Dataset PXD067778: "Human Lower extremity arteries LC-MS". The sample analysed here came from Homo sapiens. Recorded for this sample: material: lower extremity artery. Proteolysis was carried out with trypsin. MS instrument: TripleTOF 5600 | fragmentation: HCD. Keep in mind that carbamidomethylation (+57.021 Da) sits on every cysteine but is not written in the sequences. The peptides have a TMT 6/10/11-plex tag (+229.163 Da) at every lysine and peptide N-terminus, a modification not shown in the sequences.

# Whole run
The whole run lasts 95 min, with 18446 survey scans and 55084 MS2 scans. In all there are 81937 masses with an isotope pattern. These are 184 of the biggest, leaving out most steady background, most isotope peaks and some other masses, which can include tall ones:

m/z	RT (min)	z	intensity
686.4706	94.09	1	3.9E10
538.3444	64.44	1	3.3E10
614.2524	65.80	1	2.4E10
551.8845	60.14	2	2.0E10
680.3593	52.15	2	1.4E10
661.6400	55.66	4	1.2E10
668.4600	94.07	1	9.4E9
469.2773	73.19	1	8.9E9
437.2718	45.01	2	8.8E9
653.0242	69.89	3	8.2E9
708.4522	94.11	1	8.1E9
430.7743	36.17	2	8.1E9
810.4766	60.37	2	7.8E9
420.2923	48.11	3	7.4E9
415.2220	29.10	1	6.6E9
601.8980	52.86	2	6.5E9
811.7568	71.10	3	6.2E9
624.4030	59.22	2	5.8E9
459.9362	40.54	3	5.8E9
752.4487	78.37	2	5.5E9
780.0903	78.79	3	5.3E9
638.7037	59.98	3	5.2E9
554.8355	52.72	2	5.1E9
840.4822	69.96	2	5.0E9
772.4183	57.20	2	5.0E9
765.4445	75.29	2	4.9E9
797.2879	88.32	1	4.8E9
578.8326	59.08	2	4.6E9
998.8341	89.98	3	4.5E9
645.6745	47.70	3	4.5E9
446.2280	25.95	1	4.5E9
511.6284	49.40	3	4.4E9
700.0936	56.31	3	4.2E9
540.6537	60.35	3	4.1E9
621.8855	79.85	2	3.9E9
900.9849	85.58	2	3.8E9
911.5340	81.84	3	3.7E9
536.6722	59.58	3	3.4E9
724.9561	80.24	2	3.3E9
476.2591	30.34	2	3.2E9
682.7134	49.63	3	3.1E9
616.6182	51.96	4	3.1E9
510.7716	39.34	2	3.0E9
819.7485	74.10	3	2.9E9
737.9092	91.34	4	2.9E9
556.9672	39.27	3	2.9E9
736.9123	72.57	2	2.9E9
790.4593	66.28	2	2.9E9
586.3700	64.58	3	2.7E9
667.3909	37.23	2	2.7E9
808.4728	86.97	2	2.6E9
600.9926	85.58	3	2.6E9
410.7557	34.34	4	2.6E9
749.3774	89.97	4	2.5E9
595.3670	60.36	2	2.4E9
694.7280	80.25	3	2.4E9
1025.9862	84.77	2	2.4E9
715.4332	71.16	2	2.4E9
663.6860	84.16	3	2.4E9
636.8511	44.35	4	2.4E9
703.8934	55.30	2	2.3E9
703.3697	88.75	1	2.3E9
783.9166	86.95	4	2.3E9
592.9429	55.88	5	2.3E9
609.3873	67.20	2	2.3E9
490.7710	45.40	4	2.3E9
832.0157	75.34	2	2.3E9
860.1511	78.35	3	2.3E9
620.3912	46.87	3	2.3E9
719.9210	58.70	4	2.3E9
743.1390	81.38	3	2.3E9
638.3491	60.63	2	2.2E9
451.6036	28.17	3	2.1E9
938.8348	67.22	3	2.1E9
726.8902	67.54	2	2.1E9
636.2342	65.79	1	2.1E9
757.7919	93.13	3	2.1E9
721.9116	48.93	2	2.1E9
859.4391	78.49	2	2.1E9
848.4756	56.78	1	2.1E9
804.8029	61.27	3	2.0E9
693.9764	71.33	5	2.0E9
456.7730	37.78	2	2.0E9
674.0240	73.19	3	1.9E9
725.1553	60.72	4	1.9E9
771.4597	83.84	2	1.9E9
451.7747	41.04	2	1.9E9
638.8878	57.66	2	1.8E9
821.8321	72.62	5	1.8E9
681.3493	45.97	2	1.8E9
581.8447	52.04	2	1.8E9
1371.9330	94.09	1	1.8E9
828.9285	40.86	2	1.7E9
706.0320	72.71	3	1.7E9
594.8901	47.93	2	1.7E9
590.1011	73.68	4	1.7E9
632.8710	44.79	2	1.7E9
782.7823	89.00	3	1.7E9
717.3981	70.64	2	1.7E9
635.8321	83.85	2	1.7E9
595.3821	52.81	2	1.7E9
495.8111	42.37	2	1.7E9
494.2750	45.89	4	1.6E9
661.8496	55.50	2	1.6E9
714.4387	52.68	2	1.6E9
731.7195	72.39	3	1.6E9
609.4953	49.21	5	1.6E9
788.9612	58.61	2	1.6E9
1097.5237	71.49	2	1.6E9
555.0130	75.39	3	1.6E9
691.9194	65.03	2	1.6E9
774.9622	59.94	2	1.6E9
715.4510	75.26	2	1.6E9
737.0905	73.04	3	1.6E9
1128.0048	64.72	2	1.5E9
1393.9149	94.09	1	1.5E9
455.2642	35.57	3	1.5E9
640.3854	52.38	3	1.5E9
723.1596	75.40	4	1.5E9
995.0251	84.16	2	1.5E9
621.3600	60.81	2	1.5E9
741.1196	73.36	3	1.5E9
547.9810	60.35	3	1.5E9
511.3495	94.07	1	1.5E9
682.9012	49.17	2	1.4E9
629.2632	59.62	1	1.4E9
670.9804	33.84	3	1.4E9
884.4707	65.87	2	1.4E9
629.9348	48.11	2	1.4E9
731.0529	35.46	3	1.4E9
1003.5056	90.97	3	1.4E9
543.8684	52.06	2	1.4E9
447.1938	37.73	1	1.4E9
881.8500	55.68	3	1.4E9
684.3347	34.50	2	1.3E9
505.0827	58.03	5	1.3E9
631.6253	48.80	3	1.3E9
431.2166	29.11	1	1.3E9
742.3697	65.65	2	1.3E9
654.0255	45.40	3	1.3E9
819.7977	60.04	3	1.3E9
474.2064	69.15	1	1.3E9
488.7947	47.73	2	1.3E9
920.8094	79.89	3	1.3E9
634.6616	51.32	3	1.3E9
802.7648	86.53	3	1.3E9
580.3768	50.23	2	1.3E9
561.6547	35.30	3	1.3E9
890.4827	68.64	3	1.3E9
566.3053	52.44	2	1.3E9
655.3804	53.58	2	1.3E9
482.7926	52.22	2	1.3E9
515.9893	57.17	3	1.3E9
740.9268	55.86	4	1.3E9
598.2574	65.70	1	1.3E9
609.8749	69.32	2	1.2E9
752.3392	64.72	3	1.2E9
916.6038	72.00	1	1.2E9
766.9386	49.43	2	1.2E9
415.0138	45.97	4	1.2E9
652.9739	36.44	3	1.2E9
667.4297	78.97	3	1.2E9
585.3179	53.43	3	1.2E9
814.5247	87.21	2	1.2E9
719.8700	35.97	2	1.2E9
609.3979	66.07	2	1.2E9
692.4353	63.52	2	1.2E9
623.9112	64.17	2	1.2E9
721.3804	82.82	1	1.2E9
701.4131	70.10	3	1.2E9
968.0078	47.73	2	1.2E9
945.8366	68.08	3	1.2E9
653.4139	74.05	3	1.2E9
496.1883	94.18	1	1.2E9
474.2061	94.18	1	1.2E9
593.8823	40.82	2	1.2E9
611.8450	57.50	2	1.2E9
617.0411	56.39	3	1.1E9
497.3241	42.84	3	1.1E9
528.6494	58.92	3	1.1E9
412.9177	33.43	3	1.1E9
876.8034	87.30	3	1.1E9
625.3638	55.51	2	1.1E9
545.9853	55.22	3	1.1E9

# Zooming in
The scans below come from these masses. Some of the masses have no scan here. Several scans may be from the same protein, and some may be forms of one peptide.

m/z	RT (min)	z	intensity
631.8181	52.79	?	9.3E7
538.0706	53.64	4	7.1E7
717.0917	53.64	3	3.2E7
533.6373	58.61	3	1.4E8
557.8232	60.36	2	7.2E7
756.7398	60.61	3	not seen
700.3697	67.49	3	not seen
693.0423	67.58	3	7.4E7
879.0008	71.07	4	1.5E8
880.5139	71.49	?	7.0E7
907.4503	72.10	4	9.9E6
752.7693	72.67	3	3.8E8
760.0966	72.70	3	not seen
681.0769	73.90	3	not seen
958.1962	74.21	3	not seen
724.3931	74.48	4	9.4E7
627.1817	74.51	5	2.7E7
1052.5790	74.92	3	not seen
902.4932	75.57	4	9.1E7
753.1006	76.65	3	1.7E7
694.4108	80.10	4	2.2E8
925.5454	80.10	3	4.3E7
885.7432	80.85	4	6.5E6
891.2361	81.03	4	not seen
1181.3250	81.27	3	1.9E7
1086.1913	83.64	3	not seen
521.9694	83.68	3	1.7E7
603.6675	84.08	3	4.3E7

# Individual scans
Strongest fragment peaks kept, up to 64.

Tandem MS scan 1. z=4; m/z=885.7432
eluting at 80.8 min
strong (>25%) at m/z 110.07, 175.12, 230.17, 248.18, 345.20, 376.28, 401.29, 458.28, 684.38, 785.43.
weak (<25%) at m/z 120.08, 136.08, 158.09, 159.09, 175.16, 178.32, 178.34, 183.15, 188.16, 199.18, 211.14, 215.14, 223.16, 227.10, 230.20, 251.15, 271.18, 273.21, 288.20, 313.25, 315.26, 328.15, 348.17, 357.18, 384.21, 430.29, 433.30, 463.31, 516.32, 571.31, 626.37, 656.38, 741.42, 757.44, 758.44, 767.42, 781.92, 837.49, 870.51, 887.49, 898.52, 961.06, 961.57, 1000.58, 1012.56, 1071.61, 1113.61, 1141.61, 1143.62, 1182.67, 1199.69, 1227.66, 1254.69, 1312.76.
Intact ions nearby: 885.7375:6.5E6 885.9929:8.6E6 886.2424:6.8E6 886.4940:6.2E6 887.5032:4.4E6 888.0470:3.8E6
Annotation:
ion	m/z
immonium H	110.07
y1-NH3	158.09
y1	175.12
internal LP-CO	183.15
internal LP	211.14
internal TL	215.14
internal LH-CO	223.16
internal PE	227.10
whole tag	230.17
internal LH	251.15
y2-NH3	271.18
y2	288.20
b1	345.20
internal LNE	357.18
y3	401.29
a2	430.29
b2	458.28
y4	516.32
a4	656.38
b4	684.38
y6-NH3	741.42
a5	757.44
y6	758.44
b5-H2O	767.42
b5	785.43
y7	887.49
b6	898.52
y14 2+	961.06
y14 2+ isotope	961.57
y8	1000.58
b7	1012.56
y9	1071.61
a8	1113.61
b8	1141.61
y10	1199.69
b9	1254.69
y11	1312.76
Rank 1: DLPETLNELHLDHNKIQAIELEDLLR, 0.99
Protein: Biglycan (BGN, P21810)

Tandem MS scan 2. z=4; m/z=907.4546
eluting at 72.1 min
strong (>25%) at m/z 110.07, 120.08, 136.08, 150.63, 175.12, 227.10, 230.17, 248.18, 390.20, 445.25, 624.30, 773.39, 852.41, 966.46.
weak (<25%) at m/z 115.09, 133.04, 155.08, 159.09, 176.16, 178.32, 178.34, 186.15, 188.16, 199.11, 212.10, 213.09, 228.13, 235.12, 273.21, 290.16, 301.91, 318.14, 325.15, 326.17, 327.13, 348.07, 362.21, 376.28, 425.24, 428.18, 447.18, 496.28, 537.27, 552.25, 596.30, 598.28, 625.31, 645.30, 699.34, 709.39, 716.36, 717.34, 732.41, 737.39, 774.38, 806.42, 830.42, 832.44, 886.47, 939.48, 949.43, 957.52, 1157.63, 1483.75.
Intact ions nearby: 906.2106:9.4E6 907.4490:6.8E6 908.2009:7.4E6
Annotation:
ion	m/z
immonium H	110.07
immonium F	120.08
immonium C(cam)	133.04
immonium Y	136.08
internal PG	155.08
y1	175.12
internal EP-CO	199.11
internal NP	212.10
internal EP	227.10
internal IGG	228.13
whole tag	230.17
internal HP	235.12
internal PEV	326.17
internal DNP	327.13
a1	362.21
b1	390.20
internal PEVV	425.24
y4	445.25
internal PEVVA	496.28
b2	537.27
a3	596.30
b3	624.30
y7-NH3	699.34
a4	709.39
y7	716.36
b4	737.39
y8	773.39
b5	852.41
y9	886.47
b6-NH3	949.43
y10	957.52
b6	966.46
y12	1157.63
y16	1483.75
Rank 1: CFSIDNPGYEPEVVAVHPGGDTVAIGGVDGNVR, 0.90
Protein: WD repeat-containing protein 1 (WDR1, O75083)

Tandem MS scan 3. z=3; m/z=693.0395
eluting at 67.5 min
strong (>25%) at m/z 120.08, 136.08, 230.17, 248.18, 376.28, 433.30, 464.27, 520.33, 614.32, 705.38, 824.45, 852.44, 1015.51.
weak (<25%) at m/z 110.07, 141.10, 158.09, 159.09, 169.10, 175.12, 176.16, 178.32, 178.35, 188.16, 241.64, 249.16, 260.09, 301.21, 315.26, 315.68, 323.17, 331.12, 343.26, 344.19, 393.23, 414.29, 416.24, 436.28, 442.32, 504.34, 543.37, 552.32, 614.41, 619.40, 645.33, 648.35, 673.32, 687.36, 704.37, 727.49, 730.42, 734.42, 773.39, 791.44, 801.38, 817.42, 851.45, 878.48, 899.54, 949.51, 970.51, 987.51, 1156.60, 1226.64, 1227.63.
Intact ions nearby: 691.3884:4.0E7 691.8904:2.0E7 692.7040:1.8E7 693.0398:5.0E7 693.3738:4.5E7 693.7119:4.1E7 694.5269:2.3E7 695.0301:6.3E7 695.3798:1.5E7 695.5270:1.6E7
Annotation:
ion	m/z
immonium F	120.08
immonium Y	136.08
internal AP-CO	141.10
internal AP	169.10
whole tag	230.17
internal SGD	260.09
internal ASGD	331.12
y1	376.28
b1	393.23
y2	433.30
a2	436.28
b2	464.27
y3	520.33
y4	619.40
b4	648.35
p-NH3 3+	687.36
b5	705.38
y5	734.42
y6	791.44
a6	824.45
b6	852.44
y7	878.48
y8	949.51
a7	987.51
b7	1015.51
Rank 1: YAPSGFYIASGDVSGK, 0.99
Protein: WD repeat-containing protein 1 (WDR1, O75083)
Likely interfering peptide: LVTAIGDVVNHDPAVGDR (3+), giving y1 175.12, b2 442.32, b3 543.37, y6 614.32, b5 727.49, b7 899.54

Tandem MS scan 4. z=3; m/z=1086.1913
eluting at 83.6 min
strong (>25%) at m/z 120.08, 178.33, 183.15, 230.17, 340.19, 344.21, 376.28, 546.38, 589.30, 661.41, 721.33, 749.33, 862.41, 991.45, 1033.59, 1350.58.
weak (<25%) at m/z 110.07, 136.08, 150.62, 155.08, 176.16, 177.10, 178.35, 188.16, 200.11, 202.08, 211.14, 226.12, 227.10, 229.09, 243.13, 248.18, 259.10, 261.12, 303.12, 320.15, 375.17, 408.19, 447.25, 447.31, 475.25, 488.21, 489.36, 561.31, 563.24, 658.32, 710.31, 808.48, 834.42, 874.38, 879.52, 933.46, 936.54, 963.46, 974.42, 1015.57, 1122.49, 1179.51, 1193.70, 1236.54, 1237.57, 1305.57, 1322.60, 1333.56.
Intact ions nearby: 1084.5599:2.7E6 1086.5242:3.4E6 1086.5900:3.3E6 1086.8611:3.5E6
Annotation:
ion	m/z
immonium F	120.08
internal PG	155.08
internal PL-CO	183.15
internal NS	202.08
internal PL	211.14
internal PGA	226.12
internal EP	227.10
internal GGN	229.09
whole tag	230.17
internal IE	243.13
internal NSG	259.10
internal PLE	340.19
b1	344.21
y1	376.28
a2	447.25
b2	475.25
internal PGAFD	488.21
y2	489.36
y3	546.38
a3	561.31
b3	589.30
y4	661.41
a4	721.33
b4	749.33
y5	808.48
a5	834.42
b5	862.41
y6	879.52
y7	936.54
a6	963.46
b6-NH3	974.42
b6	991.45
y8-H2O	1015.57
y8	1033.59
b7	1122.49
b8	1179.51
b9	1236.54
b10-NH3	1333.56
b10	1350.58
Rank 1: NMNCIEMGGNPLENSGFEPGAFDGLK, 0.99
Protein: Biglycan (BGN, P21810)

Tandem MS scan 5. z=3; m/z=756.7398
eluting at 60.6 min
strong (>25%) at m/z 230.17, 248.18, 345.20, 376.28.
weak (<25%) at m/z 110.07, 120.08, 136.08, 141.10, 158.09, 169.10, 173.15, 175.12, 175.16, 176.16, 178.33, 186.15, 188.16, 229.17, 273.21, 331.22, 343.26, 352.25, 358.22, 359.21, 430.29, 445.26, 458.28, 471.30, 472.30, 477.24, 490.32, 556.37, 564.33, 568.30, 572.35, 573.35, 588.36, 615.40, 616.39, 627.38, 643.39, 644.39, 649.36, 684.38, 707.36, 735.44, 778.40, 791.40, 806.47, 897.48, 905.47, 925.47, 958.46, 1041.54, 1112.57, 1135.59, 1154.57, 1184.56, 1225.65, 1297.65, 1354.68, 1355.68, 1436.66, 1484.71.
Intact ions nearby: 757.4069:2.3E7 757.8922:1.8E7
Compared with scan 1, this peptide measures about 1271.75 Da lighter. Shared peaks include that scan's b1, b2 and b4.
Annotation:
ion	m/z
immonium H	110.07
whole tag	230.17
b1	345.20
y1	376.28
a2	430.29
b2	458.28
y2	490.32
y3	627.38
b4	684.38
b10 2+	707.36
Rank 1: DLPETLNELHLDHNK, carrying a sodium ion in place of a proton (+21.982 Da) at an undetermined site, 0.90
Protein: Biglycan (BGN, P21810)

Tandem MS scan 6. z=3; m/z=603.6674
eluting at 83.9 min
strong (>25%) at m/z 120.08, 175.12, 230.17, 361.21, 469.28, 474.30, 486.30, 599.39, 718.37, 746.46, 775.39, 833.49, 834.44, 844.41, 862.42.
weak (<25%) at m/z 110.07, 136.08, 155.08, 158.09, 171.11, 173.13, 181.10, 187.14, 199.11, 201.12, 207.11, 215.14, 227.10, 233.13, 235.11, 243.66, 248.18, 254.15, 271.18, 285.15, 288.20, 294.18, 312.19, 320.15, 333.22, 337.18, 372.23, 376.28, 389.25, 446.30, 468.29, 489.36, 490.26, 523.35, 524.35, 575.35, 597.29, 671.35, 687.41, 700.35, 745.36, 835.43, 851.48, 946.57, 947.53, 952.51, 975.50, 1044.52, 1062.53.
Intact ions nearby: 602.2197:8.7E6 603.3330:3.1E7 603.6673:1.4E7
Annotation:
ion	m/z
immonium F	120.08
y1-NH3	158.09
internal PT-CO	171.11
internal SL-CO	173.13
y1	175.12
internal PT-H2O	181.10
internal TL-CO	187.14
internal PT	199.11
internal SL	201.12
internal SF-CO	207.11
internal TL	215.14
whole tag	230.17
internal SF	235.11
y4 2+	243.66
y2-NH3	271.18
y2	288.20
internal LPT-H2O	294.18
internal LPT	312.19
a1	333.22
b1	361.21
y3-NH3	372.23
y3	389.25
a2	446.30
y4-H2O	468.29
y4-NH3	469.28
b2	474.30
y4	486.30
a3	575.35
y5	599.39
b4	718.37
y6	746.46
b5	775.39
y7	833.49
b6-H2O	844.41
b6	862.42
y8	946.57
b7	975.50
b8-H2O	1044.52
b8	1062.53
Rank 1: MIEN[+0.9840]GSLSFLPTLR as its M+1 isotope, 0.90
Protein: Biglycan (BGN, P21810)

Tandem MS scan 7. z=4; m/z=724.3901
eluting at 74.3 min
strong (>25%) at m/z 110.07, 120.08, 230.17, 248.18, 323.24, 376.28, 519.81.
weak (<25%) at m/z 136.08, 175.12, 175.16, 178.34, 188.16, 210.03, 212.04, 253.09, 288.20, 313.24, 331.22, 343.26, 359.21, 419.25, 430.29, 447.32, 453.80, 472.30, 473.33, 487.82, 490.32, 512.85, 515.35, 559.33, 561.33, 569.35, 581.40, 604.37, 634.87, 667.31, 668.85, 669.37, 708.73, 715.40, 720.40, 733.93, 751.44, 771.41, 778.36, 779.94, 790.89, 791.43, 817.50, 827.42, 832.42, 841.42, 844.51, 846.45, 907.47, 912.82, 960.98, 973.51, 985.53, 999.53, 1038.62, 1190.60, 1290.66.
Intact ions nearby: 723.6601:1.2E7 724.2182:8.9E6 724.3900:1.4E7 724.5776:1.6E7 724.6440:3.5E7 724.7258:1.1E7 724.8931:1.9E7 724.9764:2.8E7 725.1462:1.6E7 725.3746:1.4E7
Annotation:
ion	m/z
whole tag	230.17
y3 2+	323.24
a1	331.22
b1	359.21
y1	376.28
b2	472.30
y6 2+	487.82
y2-NH3	515.35
b3	559.33
y16 3+	708.73
b5	771.41
y11 2+	779.94
y5-NH3	844.51
b7	973.51
Rank 1: EISPDTTLLDLQNNDISELRK, carrying a sodium ion in place of a proton (+21.982 Da) at an undetermined site, 0.40
Protein: Biglycan (BGN, P21810), if the peptide is right

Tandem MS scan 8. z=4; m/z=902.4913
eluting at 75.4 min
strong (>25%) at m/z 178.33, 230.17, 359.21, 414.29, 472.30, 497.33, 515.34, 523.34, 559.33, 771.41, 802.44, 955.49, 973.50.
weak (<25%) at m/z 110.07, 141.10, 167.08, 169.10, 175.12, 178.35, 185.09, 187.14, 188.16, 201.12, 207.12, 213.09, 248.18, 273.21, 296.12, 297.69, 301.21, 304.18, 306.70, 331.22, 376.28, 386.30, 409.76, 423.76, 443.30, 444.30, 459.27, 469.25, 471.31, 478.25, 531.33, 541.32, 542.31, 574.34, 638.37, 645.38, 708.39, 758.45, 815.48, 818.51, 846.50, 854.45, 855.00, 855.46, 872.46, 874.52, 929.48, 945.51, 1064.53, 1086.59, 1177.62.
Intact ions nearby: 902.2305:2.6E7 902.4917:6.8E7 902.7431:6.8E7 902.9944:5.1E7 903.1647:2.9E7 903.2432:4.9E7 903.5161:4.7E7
Annotation:
ion	m/z
whole tag	230.17
a1	331.22
b1	359.21
y1	376.28
a2	444.30
b2	472.30
y2	523.34
a3	531.33
b3-H2O	541.32
b3	559.33
y3	638.37
b5	771.41
y10-NH3 2+	846.50
b6-H2O	854.45
y10 2+	855.00
b6	872.46
a7	945.51
b7-H2O	955.49
b7	973.50
b8	1086.59
Rank 1: EISPDTTLLDLQNNDISELRKDDFK, 0.90
Protein: Biglycan (BGN, P21810)

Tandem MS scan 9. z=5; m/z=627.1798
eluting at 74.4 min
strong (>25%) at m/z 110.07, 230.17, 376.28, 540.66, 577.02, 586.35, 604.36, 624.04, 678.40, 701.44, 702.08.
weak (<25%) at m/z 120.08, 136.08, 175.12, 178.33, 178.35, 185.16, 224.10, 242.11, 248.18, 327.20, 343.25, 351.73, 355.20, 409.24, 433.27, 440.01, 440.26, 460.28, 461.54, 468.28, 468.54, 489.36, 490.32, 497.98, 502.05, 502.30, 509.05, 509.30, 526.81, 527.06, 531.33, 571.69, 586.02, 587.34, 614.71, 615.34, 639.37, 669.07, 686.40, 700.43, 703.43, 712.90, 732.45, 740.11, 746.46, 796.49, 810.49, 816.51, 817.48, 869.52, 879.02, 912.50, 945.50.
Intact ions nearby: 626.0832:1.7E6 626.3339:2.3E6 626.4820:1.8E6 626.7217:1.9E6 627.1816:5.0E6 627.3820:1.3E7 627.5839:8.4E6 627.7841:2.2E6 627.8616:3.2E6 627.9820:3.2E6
Annotation:
ion	m/z
immonium H	110.07
immonium F	120.08
immonium Y	136.08
whole tag	230.17
internal LVN	327.20
b2 2+	351.73
y1	376.28
b3 2+	409.24
b6 3+	460.28
y2	490.32
b7 3+	497.98
b8 3+	540.66
b9 3+	586.35
y3	604.36
b10 3+	624.04
b11 3+	678.40
y4-NH3	686.40
b12 3+	702.08
y4	703.43
b7 2+	746.46
b8 2+	810.49
y5	816.51
b3	817.48
b9 2+	879.02
Rank 1: KDDFKGLQHLYALVLVNNK, 0.99
Protein: Biglycan (BGN, P21810)

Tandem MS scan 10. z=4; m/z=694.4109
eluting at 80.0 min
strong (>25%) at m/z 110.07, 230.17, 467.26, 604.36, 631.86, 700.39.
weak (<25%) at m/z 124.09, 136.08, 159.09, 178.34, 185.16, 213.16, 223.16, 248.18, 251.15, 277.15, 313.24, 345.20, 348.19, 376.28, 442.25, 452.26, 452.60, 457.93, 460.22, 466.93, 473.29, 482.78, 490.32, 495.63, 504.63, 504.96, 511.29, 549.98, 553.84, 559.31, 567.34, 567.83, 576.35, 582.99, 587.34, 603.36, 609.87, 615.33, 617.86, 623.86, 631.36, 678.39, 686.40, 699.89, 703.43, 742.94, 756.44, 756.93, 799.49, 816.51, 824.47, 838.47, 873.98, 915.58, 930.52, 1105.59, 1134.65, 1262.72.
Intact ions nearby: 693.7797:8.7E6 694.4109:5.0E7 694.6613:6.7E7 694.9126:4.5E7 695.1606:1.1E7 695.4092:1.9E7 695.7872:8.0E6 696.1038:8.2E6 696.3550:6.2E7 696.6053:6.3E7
Compared with scan 9, the neutral mass is about 357.25 Da lighter. Recurring here: scan 9's y1, y2, y3, y4 and y5. Shifted by that mass, divided by the ion's charge: that scan's b3 to 460.22 (b2 here), b7 2+ to 567.83 (b6 2+ here), b8 2+ to 631.86 (b7 2+ here), b9 2+ to 700.39 (b8 2+ here), b9 3+ to 467.26 (b8 3+ here).
Annotation:
ion	m/z
immonium H	110.07
immonium Y	136.08
internal LV-CO	185.16
internal LV	213.16
internal HL-CO	223.16
whole tag	230.17
internal HL	251.15
internal LY	277.15
b1	345.20
internal LYA	348.19
y1	376.28
b2	460.22
b8 3+	467.26
y2-NH3	473.29
b4 2+	482.78
y2	490.32
b9 3+	504.96
b5 2+	511.29
b10 3+	559.31
b6 2+	567.83
b11 3+	582.99
y3-NH3	587.34
y3	604.36
b7 2+	631.86
b8 2+	700.39
y4	703.43
b9 2+	756.93
y5-NH3	799.49
y5	816.51
b10 2+	838.47
b11 2+	873.98
y6	915.58
b12 2+	930.52
b6	1134.65
b7	1262.72
Rank 1: DDFKGLQHLYALVLVNNK, 0.99
Protein: Biglycan (BGN, P21810)

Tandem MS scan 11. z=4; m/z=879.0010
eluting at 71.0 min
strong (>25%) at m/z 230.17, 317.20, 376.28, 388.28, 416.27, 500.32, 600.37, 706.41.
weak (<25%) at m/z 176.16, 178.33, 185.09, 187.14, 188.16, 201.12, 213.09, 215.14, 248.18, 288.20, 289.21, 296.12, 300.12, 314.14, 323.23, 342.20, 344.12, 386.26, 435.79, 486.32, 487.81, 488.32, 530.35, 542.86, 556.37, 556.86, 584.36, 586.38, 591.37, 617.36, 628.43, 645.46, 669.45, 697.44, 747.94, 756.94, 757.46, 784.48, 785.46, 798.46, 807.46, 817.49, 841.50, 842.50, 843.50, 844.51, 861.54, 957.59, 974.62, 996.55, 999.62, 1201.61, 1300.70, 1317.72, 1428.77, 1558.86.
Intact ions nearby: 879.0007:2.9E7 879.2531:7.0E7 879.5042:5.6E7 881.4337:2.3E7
Annotation:
ion	m/z
internal SP	185.09
internal TL-CO	187.14
internal IS	201.12
internal PD	213.09
internal TL	215.14
whole tag	230.17
a1	289.21
internal PDT-H2O	296.12
internal SPD	300.12
internal PDT	314.14
b1	317.20
y3 2+	323.23
internal LLD	342.20
internal NND	344.12
y1	376.28
a2	388.28
b2	416.27
b4 2+	435.79
y6 2+	487.81
b5 2+	500.32
b6 2+	556.86
internal PKE	584.36
b7-H2O 2+	591.37
b7 2+	600.37
y3-NH3	628.43
y3	645.46
internal PKEI	697.44
b9 2+	706.41
b10-H2O 2+	747.94
b10 2+	756.94
internal PKEIS	784.48
b11-H2O 2+	798.46
b11 2+	807.46
y5-NH3	844.51
y5	861.54
y6-NH3	957.59
y6	974.62
b5	999.62
y9-NH3	1300.70
y10-NH3	1428.77
y11	1558.86
Rank 1: SVPKEISPDTTLLDLQNNDISELRK, 0.99
Protein: Biglycan (BGN, P21810)

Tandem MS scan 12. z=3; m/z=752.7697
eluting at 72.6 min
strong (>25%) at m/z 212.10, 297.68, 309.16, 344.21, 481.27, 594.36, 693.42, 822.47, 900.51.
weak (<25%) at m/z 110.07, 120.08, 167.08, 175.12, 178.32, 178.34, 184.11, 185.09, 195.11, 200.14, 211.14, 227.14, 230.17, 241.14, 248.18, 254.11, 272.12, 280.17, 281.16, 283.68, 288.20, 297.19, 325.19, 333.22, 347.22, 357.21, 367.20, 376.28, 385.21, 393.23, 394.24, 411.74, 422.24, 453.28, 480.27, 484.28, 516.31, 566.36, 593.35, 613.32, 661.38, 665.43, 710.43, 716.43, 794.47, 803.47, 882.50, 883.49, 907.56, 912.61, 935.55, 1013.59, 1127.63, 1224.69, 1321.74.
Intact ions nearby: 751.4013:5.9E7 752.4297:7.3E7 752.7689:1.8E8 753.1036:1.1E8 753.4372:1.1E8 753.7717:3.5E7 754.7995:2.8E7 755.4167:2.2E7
Annotation:
ion	m/z
immonium H	110.07
internal PS-H2O	167.08
y1	175.12
internal PN-CO	184.11
internal PS	185.09
internal PP	195.11
internal IP	211.14
internal PN	212.10
whole tag	230.17
b2 2+	241.14
internal PSS-H2O	254.11
internal PSS	272.12
y2	288.20
b3 2+	297.68
internal PPN	309.16
internal PNL	325.19
b1	344.21
b4 2+	347.22
internal LPSS	385.21
y7-H2O 2+	393.23
b5 2+	411.74
internal IPPN	422.24
a2	453.28
b2	481.27
internal PSSLV	484.28
y4	516.31
a3	566.36
b3	594.36
internal PSSLVE	613.32
y12 2+	661.38
a4	665.43
b4	693.42
y6	716.43
a5	794.47
y7	803.47
b5	822.47
y8-H2O	882.50
y8-NH3	883.49
y8	900.51
a6	907.56
b6	935.55
y9	1013.59
y10	1127.63
y11	1224.69
y12	1321.74
Rank 1: NHLVEIPPNLPSSLVELR, 0.99
Protein: Biglycan (BGN, P21810)

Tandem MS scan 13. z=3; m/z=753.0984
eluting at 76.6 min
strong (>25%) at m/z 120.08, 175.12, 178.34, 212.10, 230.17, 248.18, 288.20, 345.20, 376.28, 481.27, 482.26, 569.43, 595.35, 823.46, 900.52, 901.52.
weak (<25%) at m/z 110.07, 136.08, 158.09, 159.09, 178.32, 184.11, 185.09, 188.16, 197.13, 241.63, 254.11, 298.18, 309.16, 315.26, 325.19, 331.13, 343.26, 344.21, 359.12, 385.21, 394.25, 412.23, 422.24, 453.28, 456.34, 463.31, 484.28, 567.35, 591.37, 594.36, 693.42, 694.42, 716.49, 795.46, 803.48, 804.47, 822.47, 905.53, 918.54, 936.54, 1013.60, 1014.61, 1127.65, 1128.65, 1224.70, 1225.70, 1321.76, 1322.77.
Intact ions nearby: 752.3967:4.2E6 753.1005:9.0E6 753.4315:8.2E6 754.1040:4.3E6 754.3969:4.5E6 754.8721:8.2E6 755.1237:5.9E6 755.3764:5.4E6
Relative to scan 12, the neutral mass is about 0.99 Da heavier. The peaks in common include scan 12's y1, y2, y7, y8, y9, y10, y11 and y12. Shifted by that mass, divided by the ion's charge: that scan's b1 to 345.20, b2 to 482.26, b2 2+ to 241.63, b3 to 595.35, b3 2+ to 298.18.
Annotation:
ion	m/z
immonium H	110.07
y1-NH3	158.09
y1	175.12
whole tag	230.17
b2 2+	241.63
y2	288.20
b3 2+	298.18
internal PPN	309.16
internal PNL	325.19
b1	345.20
internal LPSS	385.21
b5 2+	412.23
internal IPPN	422.24
b2	482.26
a3	567.35
b3	595.35
b4	694.42
a5	795.46
y7	803.48
b5	823.46
y8	900.52
y8 isotope	901.52
b6-H2O	918.54
b6	936.54
y9	1013.60
y9 isotope	1014.61
y10	1127.65
y11	1224.70
y12	1321.76
Rank 1: N[+0.9840]HLVEIPPNLPSSLVELR, 0.99
Protein: Biglycan (BGN, P21810)

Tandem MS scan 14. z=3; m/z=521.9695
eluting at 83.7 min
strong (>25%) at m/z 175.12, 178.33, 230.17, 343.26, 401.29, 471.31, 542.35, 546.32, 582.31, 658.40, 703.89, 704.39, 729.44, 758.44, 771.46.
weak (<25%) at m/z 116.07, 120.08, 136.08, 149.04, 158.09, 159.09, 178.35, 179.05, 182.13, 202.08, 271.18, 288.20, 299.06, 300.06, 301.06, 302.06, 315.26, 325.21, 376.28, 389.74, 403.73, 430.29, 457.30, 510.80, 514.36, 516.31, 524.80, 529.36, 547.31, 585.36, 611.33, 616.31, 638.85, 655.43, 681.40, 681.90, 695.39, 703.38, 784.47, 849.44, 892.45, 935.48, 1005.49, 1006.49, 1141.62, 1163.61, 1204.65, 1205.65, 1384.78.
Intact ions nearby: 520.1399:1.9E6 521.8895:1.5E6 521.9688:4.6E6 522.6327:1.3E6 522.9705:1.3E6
Compared with scan 1, the neutral mass is about 1976.06 Da lighter. Shared peaks include that scan's y1, y2, y3, y4 and y6.
Annotation:
ion	m/z
y1-NH3	158.09
y1	175.12
whole tag	230.17
y2-NH3	271.18
y2	288.20
a1	315.26
b1	343.26
y3	401.29
b2	471.31
a3	514.36
y4	516.31
b3	542.35
y10 2+	611.33
b4	655.43
y6	758.44
y7-NH3	892.45
b8	1163.61
Rank 1: IQAIELEDLLR, carrying a sodium ion in place of a proton (+21.982 Da) at an undetermined site, 0.90
Protein: Biglycan (BGN, P21810)

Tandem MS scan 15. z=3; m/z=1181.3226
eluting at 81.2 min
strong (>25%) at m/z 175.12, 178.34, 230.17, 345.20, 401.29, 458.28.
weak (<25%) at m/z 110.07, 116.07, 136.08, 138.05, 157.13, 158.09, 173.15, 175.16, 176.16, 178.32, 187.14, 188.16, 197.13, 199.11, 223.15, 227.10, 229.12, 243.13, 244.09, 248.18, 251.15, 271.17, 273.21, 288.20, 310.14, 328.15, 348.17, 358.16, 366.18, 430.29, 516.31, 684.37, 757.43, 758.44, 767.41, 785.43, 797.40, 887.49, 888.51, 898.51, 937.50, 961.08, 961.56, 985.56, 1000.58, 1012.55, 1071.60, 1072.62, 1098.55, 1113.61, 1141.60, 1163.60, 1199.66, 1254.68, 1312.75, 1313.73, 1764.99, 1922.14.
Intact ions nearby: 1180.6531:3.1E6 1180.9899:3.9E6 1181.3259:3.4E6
Annotation:
ion	m/z
immonium H	110.07
y1-NH3	158.09
y1	175.12
internal PE-CO	199.11
internal LH-CO	223.15
internal PE	227.10
internal LD	229.12
whole tag	230.17
internal EL	243.13
internal NE	244.09
internal LH	251.15
y2-NH3	271.17
y2	288.20
internal PET-H2O	310.14
internal PET	328.15
b1	345.20
internal LED	358.16
internal HLD	366.18
y3	401.29
a2	430.29
b2	458.28
y4	516.31
b4	684.37
a5	757.43
y6	758.44
b5-H2O	767.41
b5	785.43
y7	887.49
b6	898.51
y8	1000.58
b7	1012.55
y9	1071.60
a8	1113.61
b8	1141.60
y10	1199.66
b9	1254.68
y11	1312.75
Rank 1: DLPETLNELHLDHNKIQAIELEDLLR as its M+2 isotope, 0.90; alternatively DLPETLNELHLDHN[+0.9840]KIQAIELEDLLR as its M+1 isotope, 0.10
The 1 Da shift has two readings: isotope or deamidation.
Protein: Biglycan (BGN, P21810)

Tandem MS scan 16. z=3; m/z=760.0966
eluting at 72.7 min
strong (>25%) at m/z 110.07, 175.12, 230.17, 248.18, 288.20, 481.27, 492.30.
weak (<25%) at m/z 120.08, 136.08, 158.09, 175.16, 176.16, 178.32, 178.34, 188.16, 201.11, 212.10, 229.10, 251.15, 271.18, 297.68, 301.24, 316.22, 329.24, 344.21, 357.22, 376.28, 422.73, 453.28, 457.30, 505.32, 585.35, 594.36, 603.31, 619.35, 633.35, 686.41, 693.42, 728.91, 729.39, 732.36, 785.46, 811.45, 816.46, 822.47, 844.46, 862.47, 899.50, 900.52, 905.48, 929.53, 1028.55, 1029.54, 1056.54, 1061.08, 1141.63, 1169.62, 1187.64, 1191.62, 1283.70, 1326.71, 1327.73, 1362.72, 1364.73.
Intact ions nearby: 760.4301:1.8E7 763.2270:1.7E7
Against scan 12, this peptide measures about 21.98 Da heavier. Recurring here: that scan's b1, b2, b3, b3 2+, b4, y1, y2 and y8. Moved by the same mass, divided by the ion's charge: scan 12's b5 to 844.46, b5 2+ to 422.73.
Annotation:
ion	m/z
immonium H	110.07
y1-NH3	158.09
y1	175.12
whole tag	230.17
y2-NH3	271.18
y2	288.20
b3 2+	297.68
a1	316.22
b1	344.21
b5 2+	422.73
a2	453.28
b2	481.27
b3	594.36
b9 2+	633.35
b4	693.42
y7-H2O	785.46
a5	816.46
b5	844.46
y16 2+	899.50
y8	900.52
Rank 1: NHLVEIPPNLPSSLVELR with a sodium ion in place of a proton (+21.982 Da); the site is not settled, 0.90
Protein: Biglycan (BGN, P21810)

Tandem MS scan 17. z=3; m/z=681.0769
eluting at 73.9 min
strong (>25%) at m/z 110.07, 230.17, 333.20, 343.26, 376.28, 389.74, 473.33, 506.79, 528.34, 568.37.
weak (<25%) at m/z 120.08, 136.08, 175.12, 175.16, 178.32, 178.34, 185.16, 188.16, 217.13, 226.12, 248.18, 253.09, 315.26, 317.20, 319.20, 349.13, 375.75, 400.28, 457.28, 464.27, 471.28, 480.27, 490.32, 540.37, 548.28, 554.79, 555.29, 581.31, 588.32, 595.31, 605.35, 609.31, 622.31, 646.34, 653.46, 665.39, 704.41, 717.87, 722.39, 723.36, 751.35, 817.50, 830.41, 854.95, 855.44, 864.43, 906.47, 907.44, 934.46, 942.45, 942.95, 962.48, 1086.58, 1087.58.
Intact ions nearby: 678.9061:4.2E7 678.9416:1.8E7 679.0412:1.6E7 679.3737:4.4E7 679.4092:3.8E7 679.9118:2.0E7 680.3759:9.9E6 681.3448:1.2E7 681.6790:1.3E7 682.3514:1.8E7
Annotation:
ion	m/z
immonium H	110.07
immonium Y	136.08
whole tag	230.17
b4 2+	333.20
y1	376.28
b5 2+	389.74
b2	400.28
b6 2+	471.28
y2	490.32
b7 2+	506.79
b3	528.34
y3-NH3	588.32
y3	605.35
b4	665.39
y4	704.41
y5	817.50
Rank 1: GLQHLYALVLVN[+0.9840]NK, 0.90; alternatively GLQHLYALVLVNN[+0.9840]K, 0.05
The peaks do not settle the modification site.
Protein: Biglycan (BGN, P21810)

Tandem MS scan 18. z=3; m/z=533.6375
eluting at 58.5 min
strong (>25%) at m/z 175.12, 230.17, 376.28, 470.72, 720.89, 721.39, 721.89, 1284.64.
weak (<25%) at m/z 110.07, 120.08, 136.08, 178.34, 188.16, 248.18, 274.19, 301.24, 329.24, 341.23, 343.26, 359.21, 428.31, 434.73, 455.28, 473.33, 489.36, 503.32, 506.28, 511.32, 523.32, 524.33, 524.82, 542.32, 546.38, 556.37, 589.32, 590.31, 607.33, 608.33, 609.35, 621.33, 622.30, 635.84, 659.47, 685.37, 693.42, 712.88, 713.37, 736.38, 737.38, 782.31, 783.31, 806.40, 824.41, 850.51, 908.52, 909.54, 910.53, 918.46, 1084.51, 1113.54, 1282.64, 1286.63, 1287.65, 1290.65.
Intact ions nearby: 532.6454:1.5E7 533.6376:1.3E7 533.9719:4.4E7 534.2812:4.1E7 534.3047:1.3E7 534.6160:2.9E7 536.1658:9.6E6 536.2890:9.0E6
Annotation:
ion	m/z
whole tag	230.17
a1	301.24
b1	329.24
y1	376.28
b2	428.31
y2	489.36
y3	546.38
b3	556.37
y9 2+	635.84
y4	659.47
Rank 1: VVQCSDLGLK, carrying a sodium ion in place of a proton (+21.982 Da) at an undetermined site, 0.40
Protein: Biglycan (BGN, P21810), if the peptide is right

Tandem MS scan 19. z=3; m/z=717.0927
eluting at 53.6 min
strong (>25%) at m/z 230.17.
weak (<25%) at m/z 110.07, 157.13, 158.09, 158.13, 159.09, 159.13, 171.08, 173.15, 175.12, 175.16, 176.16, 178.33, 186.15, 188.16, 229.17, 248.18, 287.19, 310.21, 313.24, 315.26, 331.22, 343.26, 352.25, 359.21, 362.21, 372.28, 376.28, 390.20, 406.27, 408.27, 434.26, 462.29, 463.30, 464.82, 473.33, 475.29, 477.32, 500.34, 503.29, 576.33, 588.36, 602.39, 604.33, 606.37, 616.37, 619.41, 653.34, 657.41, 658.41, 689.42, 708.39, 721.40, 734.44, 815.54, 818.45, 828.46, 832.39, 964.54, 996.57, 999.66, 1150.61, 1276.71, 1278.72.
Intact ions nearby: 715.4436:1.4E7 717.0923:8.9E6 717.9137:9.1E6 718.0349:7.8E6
Annotation:
ion	m/z
y1-NH3	158.09
immonium W	159.09
y1	175.12
whole tag	230.17
y3 2+	310.21
a1	315.26
b1	343.26
y4-NH3 2+	359.21
b3 2+	408.27
b4 2+	464.82
b5 2+	500.34
y3-NH3	602.39
y3	619.41
y4	734.44
b3	815.54
y6	964.54
b5	999.66
y7	1150.61
Rank 1: IKDIAWTEDSKR, 0.99
Protein: WD repeat-containing protein 1 (WDR1, O75083)

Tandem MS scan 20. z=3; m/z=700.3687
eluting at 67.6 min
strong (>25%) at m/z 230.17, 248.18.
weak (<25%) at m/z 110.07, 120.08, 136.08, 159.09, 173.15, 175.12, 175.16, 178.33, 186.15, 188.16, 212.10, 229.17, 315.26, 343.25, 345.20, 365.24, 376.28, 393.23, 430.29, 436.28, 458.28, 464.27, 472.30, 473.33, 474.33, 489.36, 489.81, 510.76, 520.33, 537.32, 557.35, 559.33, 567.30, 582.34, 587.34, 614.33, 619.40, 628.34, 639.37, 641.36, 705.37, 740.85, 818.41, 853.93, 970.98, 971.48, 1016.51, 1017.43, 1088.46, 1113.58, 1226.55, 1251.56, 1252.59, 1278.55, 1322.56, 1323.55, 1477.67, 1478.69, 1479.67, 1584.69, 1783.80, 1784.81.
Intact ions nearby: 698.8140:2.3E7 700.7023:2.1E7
Annotation:
ion	m/z
immonium F	120.08
immonium Y	136.08
whole tag	230.17
a1	365.24
y1	376.28
b1	393.23
a2	436.28
b2	464.27
y3	520.33
y4	619.40
b5	705.37
y14 2+	818.41
y15 2+	853.93
Rank 1: YAPSGFYIASGDVSGK plus a sodium ion in place of a proton (+21.982 Da), site not determined, 0.40
Protein: WD repeat-containing protein 1 (WDR1, O75083), if the peptide is right

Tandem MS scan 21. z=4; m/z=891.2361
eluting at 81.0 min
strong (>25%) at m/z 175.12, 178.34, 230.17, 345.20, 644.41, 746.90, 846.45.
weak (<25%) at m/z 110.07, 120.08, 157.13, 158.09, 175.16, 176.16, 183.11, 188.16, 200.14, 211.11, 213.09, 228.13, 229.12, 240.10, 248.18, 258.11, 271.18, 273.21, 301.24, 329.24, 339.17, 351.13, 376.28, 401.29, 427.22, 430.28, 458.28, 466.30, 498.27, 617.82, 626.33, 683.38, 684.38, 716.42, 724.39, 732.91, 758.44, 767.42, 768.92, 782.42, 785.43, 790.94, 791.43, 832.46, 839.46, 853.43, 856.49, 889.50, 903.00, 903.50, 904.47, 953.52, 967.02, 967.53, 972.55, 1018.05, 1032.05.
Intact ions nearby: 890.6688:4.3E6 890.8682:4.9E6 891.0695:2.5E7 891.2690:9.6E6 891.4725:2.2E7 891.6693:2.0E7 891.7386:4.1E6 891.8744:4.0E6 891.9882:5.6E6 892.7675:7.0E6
Annotation:
ion	m/z
immonium H	110.07
y1-NH3	158.09
y1	175.12
whole tag	230.17
y2-NH3	271.18
b1	345.20
y3	401.29
a2	430.28
b2	458.28
b4	684.38
y6	758.44
b5-H2O	767.42
b5	785.43
Rank 1: DLPETLNELHLDHNKIQAIELEDLLR + a sodium ion in place of a proton (+21.982 Da) (site open), 0.40
Protein: Biglycan (BGN, P21810), if the peptide is right

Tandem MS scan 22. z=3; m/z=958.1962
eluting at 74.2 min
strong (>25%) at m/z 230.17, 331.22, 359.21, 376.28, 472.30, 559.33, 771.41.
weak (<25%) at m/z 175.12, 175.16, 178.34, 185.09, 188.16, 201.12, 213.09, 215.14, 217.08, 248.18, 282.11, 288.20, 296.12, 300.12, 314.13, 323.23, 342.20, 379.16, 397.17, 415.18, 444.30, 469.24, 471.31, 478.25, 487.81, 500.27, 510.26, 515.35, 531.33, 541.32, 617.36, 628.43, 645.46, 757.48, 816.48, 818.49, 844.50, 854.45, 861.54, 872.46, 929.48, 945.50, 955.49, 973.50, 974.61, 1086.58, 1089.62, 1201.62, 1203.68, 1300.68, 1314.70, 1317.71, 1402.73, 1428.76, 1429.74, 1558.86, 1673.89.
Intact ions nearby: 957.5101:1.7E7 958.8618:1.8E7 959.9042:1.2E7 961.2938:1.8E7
Compared with scan 11, the neutral mass is about 640.41 Da lighter. The peaks in common include that scan's y1, y3, y3 2+, y5, y6, y6 2+ and y11. Moved by the same mass: scan 11's b5 to 359.21 (b1 here).
Annotation:
ion	m/z
internal SP	185.09
internal IS	201.12
internal PD	213.09
internal TL	215.14
internal DT	217.08
whole tag	230.17
internal SPD-H2O	282.11
internal PDT-H2O	296.12
internal SPD	300.12
internal PDT	314.13
y3 2+	323.23
a1	331.22
internal LLD	342.20
b1	359.21
y1	376.28
internal PDTT	415.18
a2	444.30
b2	472.30
y6 2+	487.81
y2-NH3	515.35
a3	531.33
b3-H2O	541.32
b3	559.33
y3-NH3	628.43
y3	645.46
y4-NH3	757.48
b5	771.41
y5-NH3	844.50
b6-H2O	854.45
y5	861.54
b6	872.46
a7	945.50
b7-H2O	955.49
b7	973.50
y6	974.61
b8	1086.58
y8	1203.68
b10	1314.70
y10-NH3	1428.76
y11	1558.86
y12	1673.89
Rank 1: EISPDTTLLDLQNNDISELRK, 0.99
Protein: Biglycan (BGN, P21810)

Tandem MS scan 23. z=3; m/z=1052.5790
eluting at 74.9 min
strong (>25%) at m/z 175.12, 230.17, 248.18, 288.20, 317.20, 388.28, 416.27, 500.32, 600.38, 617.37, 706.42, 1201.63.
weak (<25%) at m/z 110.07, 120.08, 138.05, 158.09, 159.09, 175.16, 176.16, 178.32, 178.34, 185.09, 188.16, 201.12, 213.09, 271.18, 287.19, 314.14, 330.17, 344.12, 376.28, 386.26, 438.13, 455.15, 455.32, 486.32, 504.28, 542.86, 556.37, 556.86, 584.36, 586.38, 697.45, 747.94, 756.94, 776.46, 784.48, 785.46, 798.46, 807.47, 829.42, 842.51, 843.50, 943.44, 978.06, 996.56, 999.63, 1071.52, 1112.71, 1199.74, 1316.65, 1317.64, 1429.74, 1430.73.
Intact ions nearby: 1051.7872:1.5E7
Relative to scan 11, this peptide measures about 357.26 Da lighter. The peaks in common include that scan's b2, b5, b5 2+, b6 2+, b7 2+, b9 2+, b10 2+ and b11 2+. Moved by the same mass: that scan's y3 to 288.20 (y2 here), y5 to 504.28 (y4 here), y6 to 617.37 (y5 here), y11 to 1201.63 (y10 here).
Annotation:
ion	m/z
y1-NH3	158.09
y1	175.12
internal SP	185.09
internal IS	201.12
internal PD	213.09
whole tag	230.17
y2-NH3	271.18
y2	288.20
internal PDT	314.14
b1	317.20
internal EIS	330.17
internal NND	344.12
a2	388.28
b2	416.27
internal PK	455.32
b5 2+	500.32
y4	504.28
b6 2+	556.86
internal PKE	584.36
b7 2+	600.38
y5	617.37
internal PKEI	697.45
b9 2+	706.42
b10-H2O 2+	747.94
b10 2+	756.94
internal PKEIS	784.48
b11-H2O 2+	798.46
b11 2+	807.47
y7-NH3	829.42
y8-NH3	943.44
b14 2+	978.06
b5	999.63
y9-NH3	1071.52
b6	1112.71
b7	1199.74
y10	1201.63
y11	1316.65
y12	1429.74
Rank 1: SVPKEISPDTTLLDLQNNDISELR, 0.99
Protein: Biglycan (BGN, P21810)

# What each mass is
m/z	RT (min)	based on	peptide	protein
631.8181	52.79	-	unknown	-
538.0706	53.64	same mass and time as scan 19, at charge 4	IKDIAWTEDSKR	WDR1
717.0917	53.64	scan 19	IKDIAWTEDSKR	WDR1
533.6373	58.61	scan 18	VVQCSDLGLK plus a sodium ion in place of a proton (+21.982 Da), site not determined (only a guess)	BGN, if the peptide is right
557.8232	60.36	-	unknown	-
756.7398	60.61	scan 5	DLPETLNELHLDHNK + a sodium ion in place of a proton (+21.982 Da) (site open)	BGN
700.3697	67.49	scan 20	YAPSGFYIASGDVSGK with a sodium ion in place of a proton (+21.982 Da); the site is not settled (only a guess)	WDR1, if the peptide is right
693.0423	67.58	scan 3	YAPSGFYIASGDVSGK	WDR1
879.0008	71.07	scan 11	SVPKEISPDTTLLDLQNNDISELRK	BGN
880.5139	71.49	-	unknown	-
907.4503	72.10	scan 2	CFSIDNPGYEPEVVAVHPGGDTVAIGGVDGNVR	WDR1
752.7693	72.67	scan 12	NHLVEIPPNLPSSLVELR	BGN
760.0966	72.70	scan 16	NHLVEIPPNLPSSLVELR and a sodium ion in place of a proton (+21.982 Da), position not fixed by the fragments	BGN
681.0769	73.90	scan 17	GLQHLYALVLVN[+0.9840]NK (site uncertain)	BGN
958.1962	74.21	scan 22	EISPDTTLLDLQNNDISELRK	BGN
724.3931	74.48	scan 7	EISPDTTLLDLQNNDISELRK, carrying a sodium ion in place of a proton (+21.982 Da) at an undetermined site (only a guess)	BGN, if the peptide is right
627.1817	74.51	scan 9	KDDFKGLQHLYALVLVNNK	BGN
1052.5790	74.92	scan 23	SVPKEISPDTTLLDLQNNDISELR	BGN
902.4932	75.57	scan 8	EISPDTTLLDLQNNDISELRKDDFK	BGN
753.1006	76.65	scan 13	N[+0.9840]HLVEIPPNLPSSLVELR	BGN
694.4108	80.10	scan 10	DDFKGLQHLYALVLVNNK	BGN
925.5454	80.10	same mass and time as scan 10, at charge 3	DDFKGLQHLYALVLVNNK	BGN
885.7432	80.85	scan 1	DLPETLNELHLDHNKIQAIELEDLLR	BGN
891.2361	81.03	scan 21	DLPETLNELHLDHNKIQAIELEDLLR and a sodium ion in place of a proton (+21.982 Da), position not fixed by the fragments (only a guess)	BGN, if the peptide is right
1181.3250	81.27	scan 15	DLPETLNELHLDHNKIQAIELEDLLR as its M+2 isotope	BGN
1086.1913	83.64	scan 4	NMNCIEMGGNPLENSGFEPGAFDGLK	BGN
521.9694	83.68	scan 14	IQAIELEDLLR, carrying a sodium ion in place of a proton (+21.982 Da) at an undetermined site	BGN
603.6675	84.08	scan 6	MIEN[+0.9840]GSLSFLPTLR as its M+1 isotope	BGN

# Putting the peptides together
- Scans 1, 4, 5, 6, 8, 9, 10, 11, 12, 13, 14, 15, 16, 17, 22 and 23: 13 peptides of Biglycan (BGN, P21810). These scans cover residues 83-125, 148-165, 184-209, 226-251 and 267-280 of its 368 residues. Scans 7, 18 and 21 may belong here too.
- Scans 2, 3 and 19: 3 peptides of WD repeat-containing protein 1 (WDR1, O75083). These scans cover residues 66-81, 105-116 and 438-470 of its 606 residues. Scan 20 may belong here too.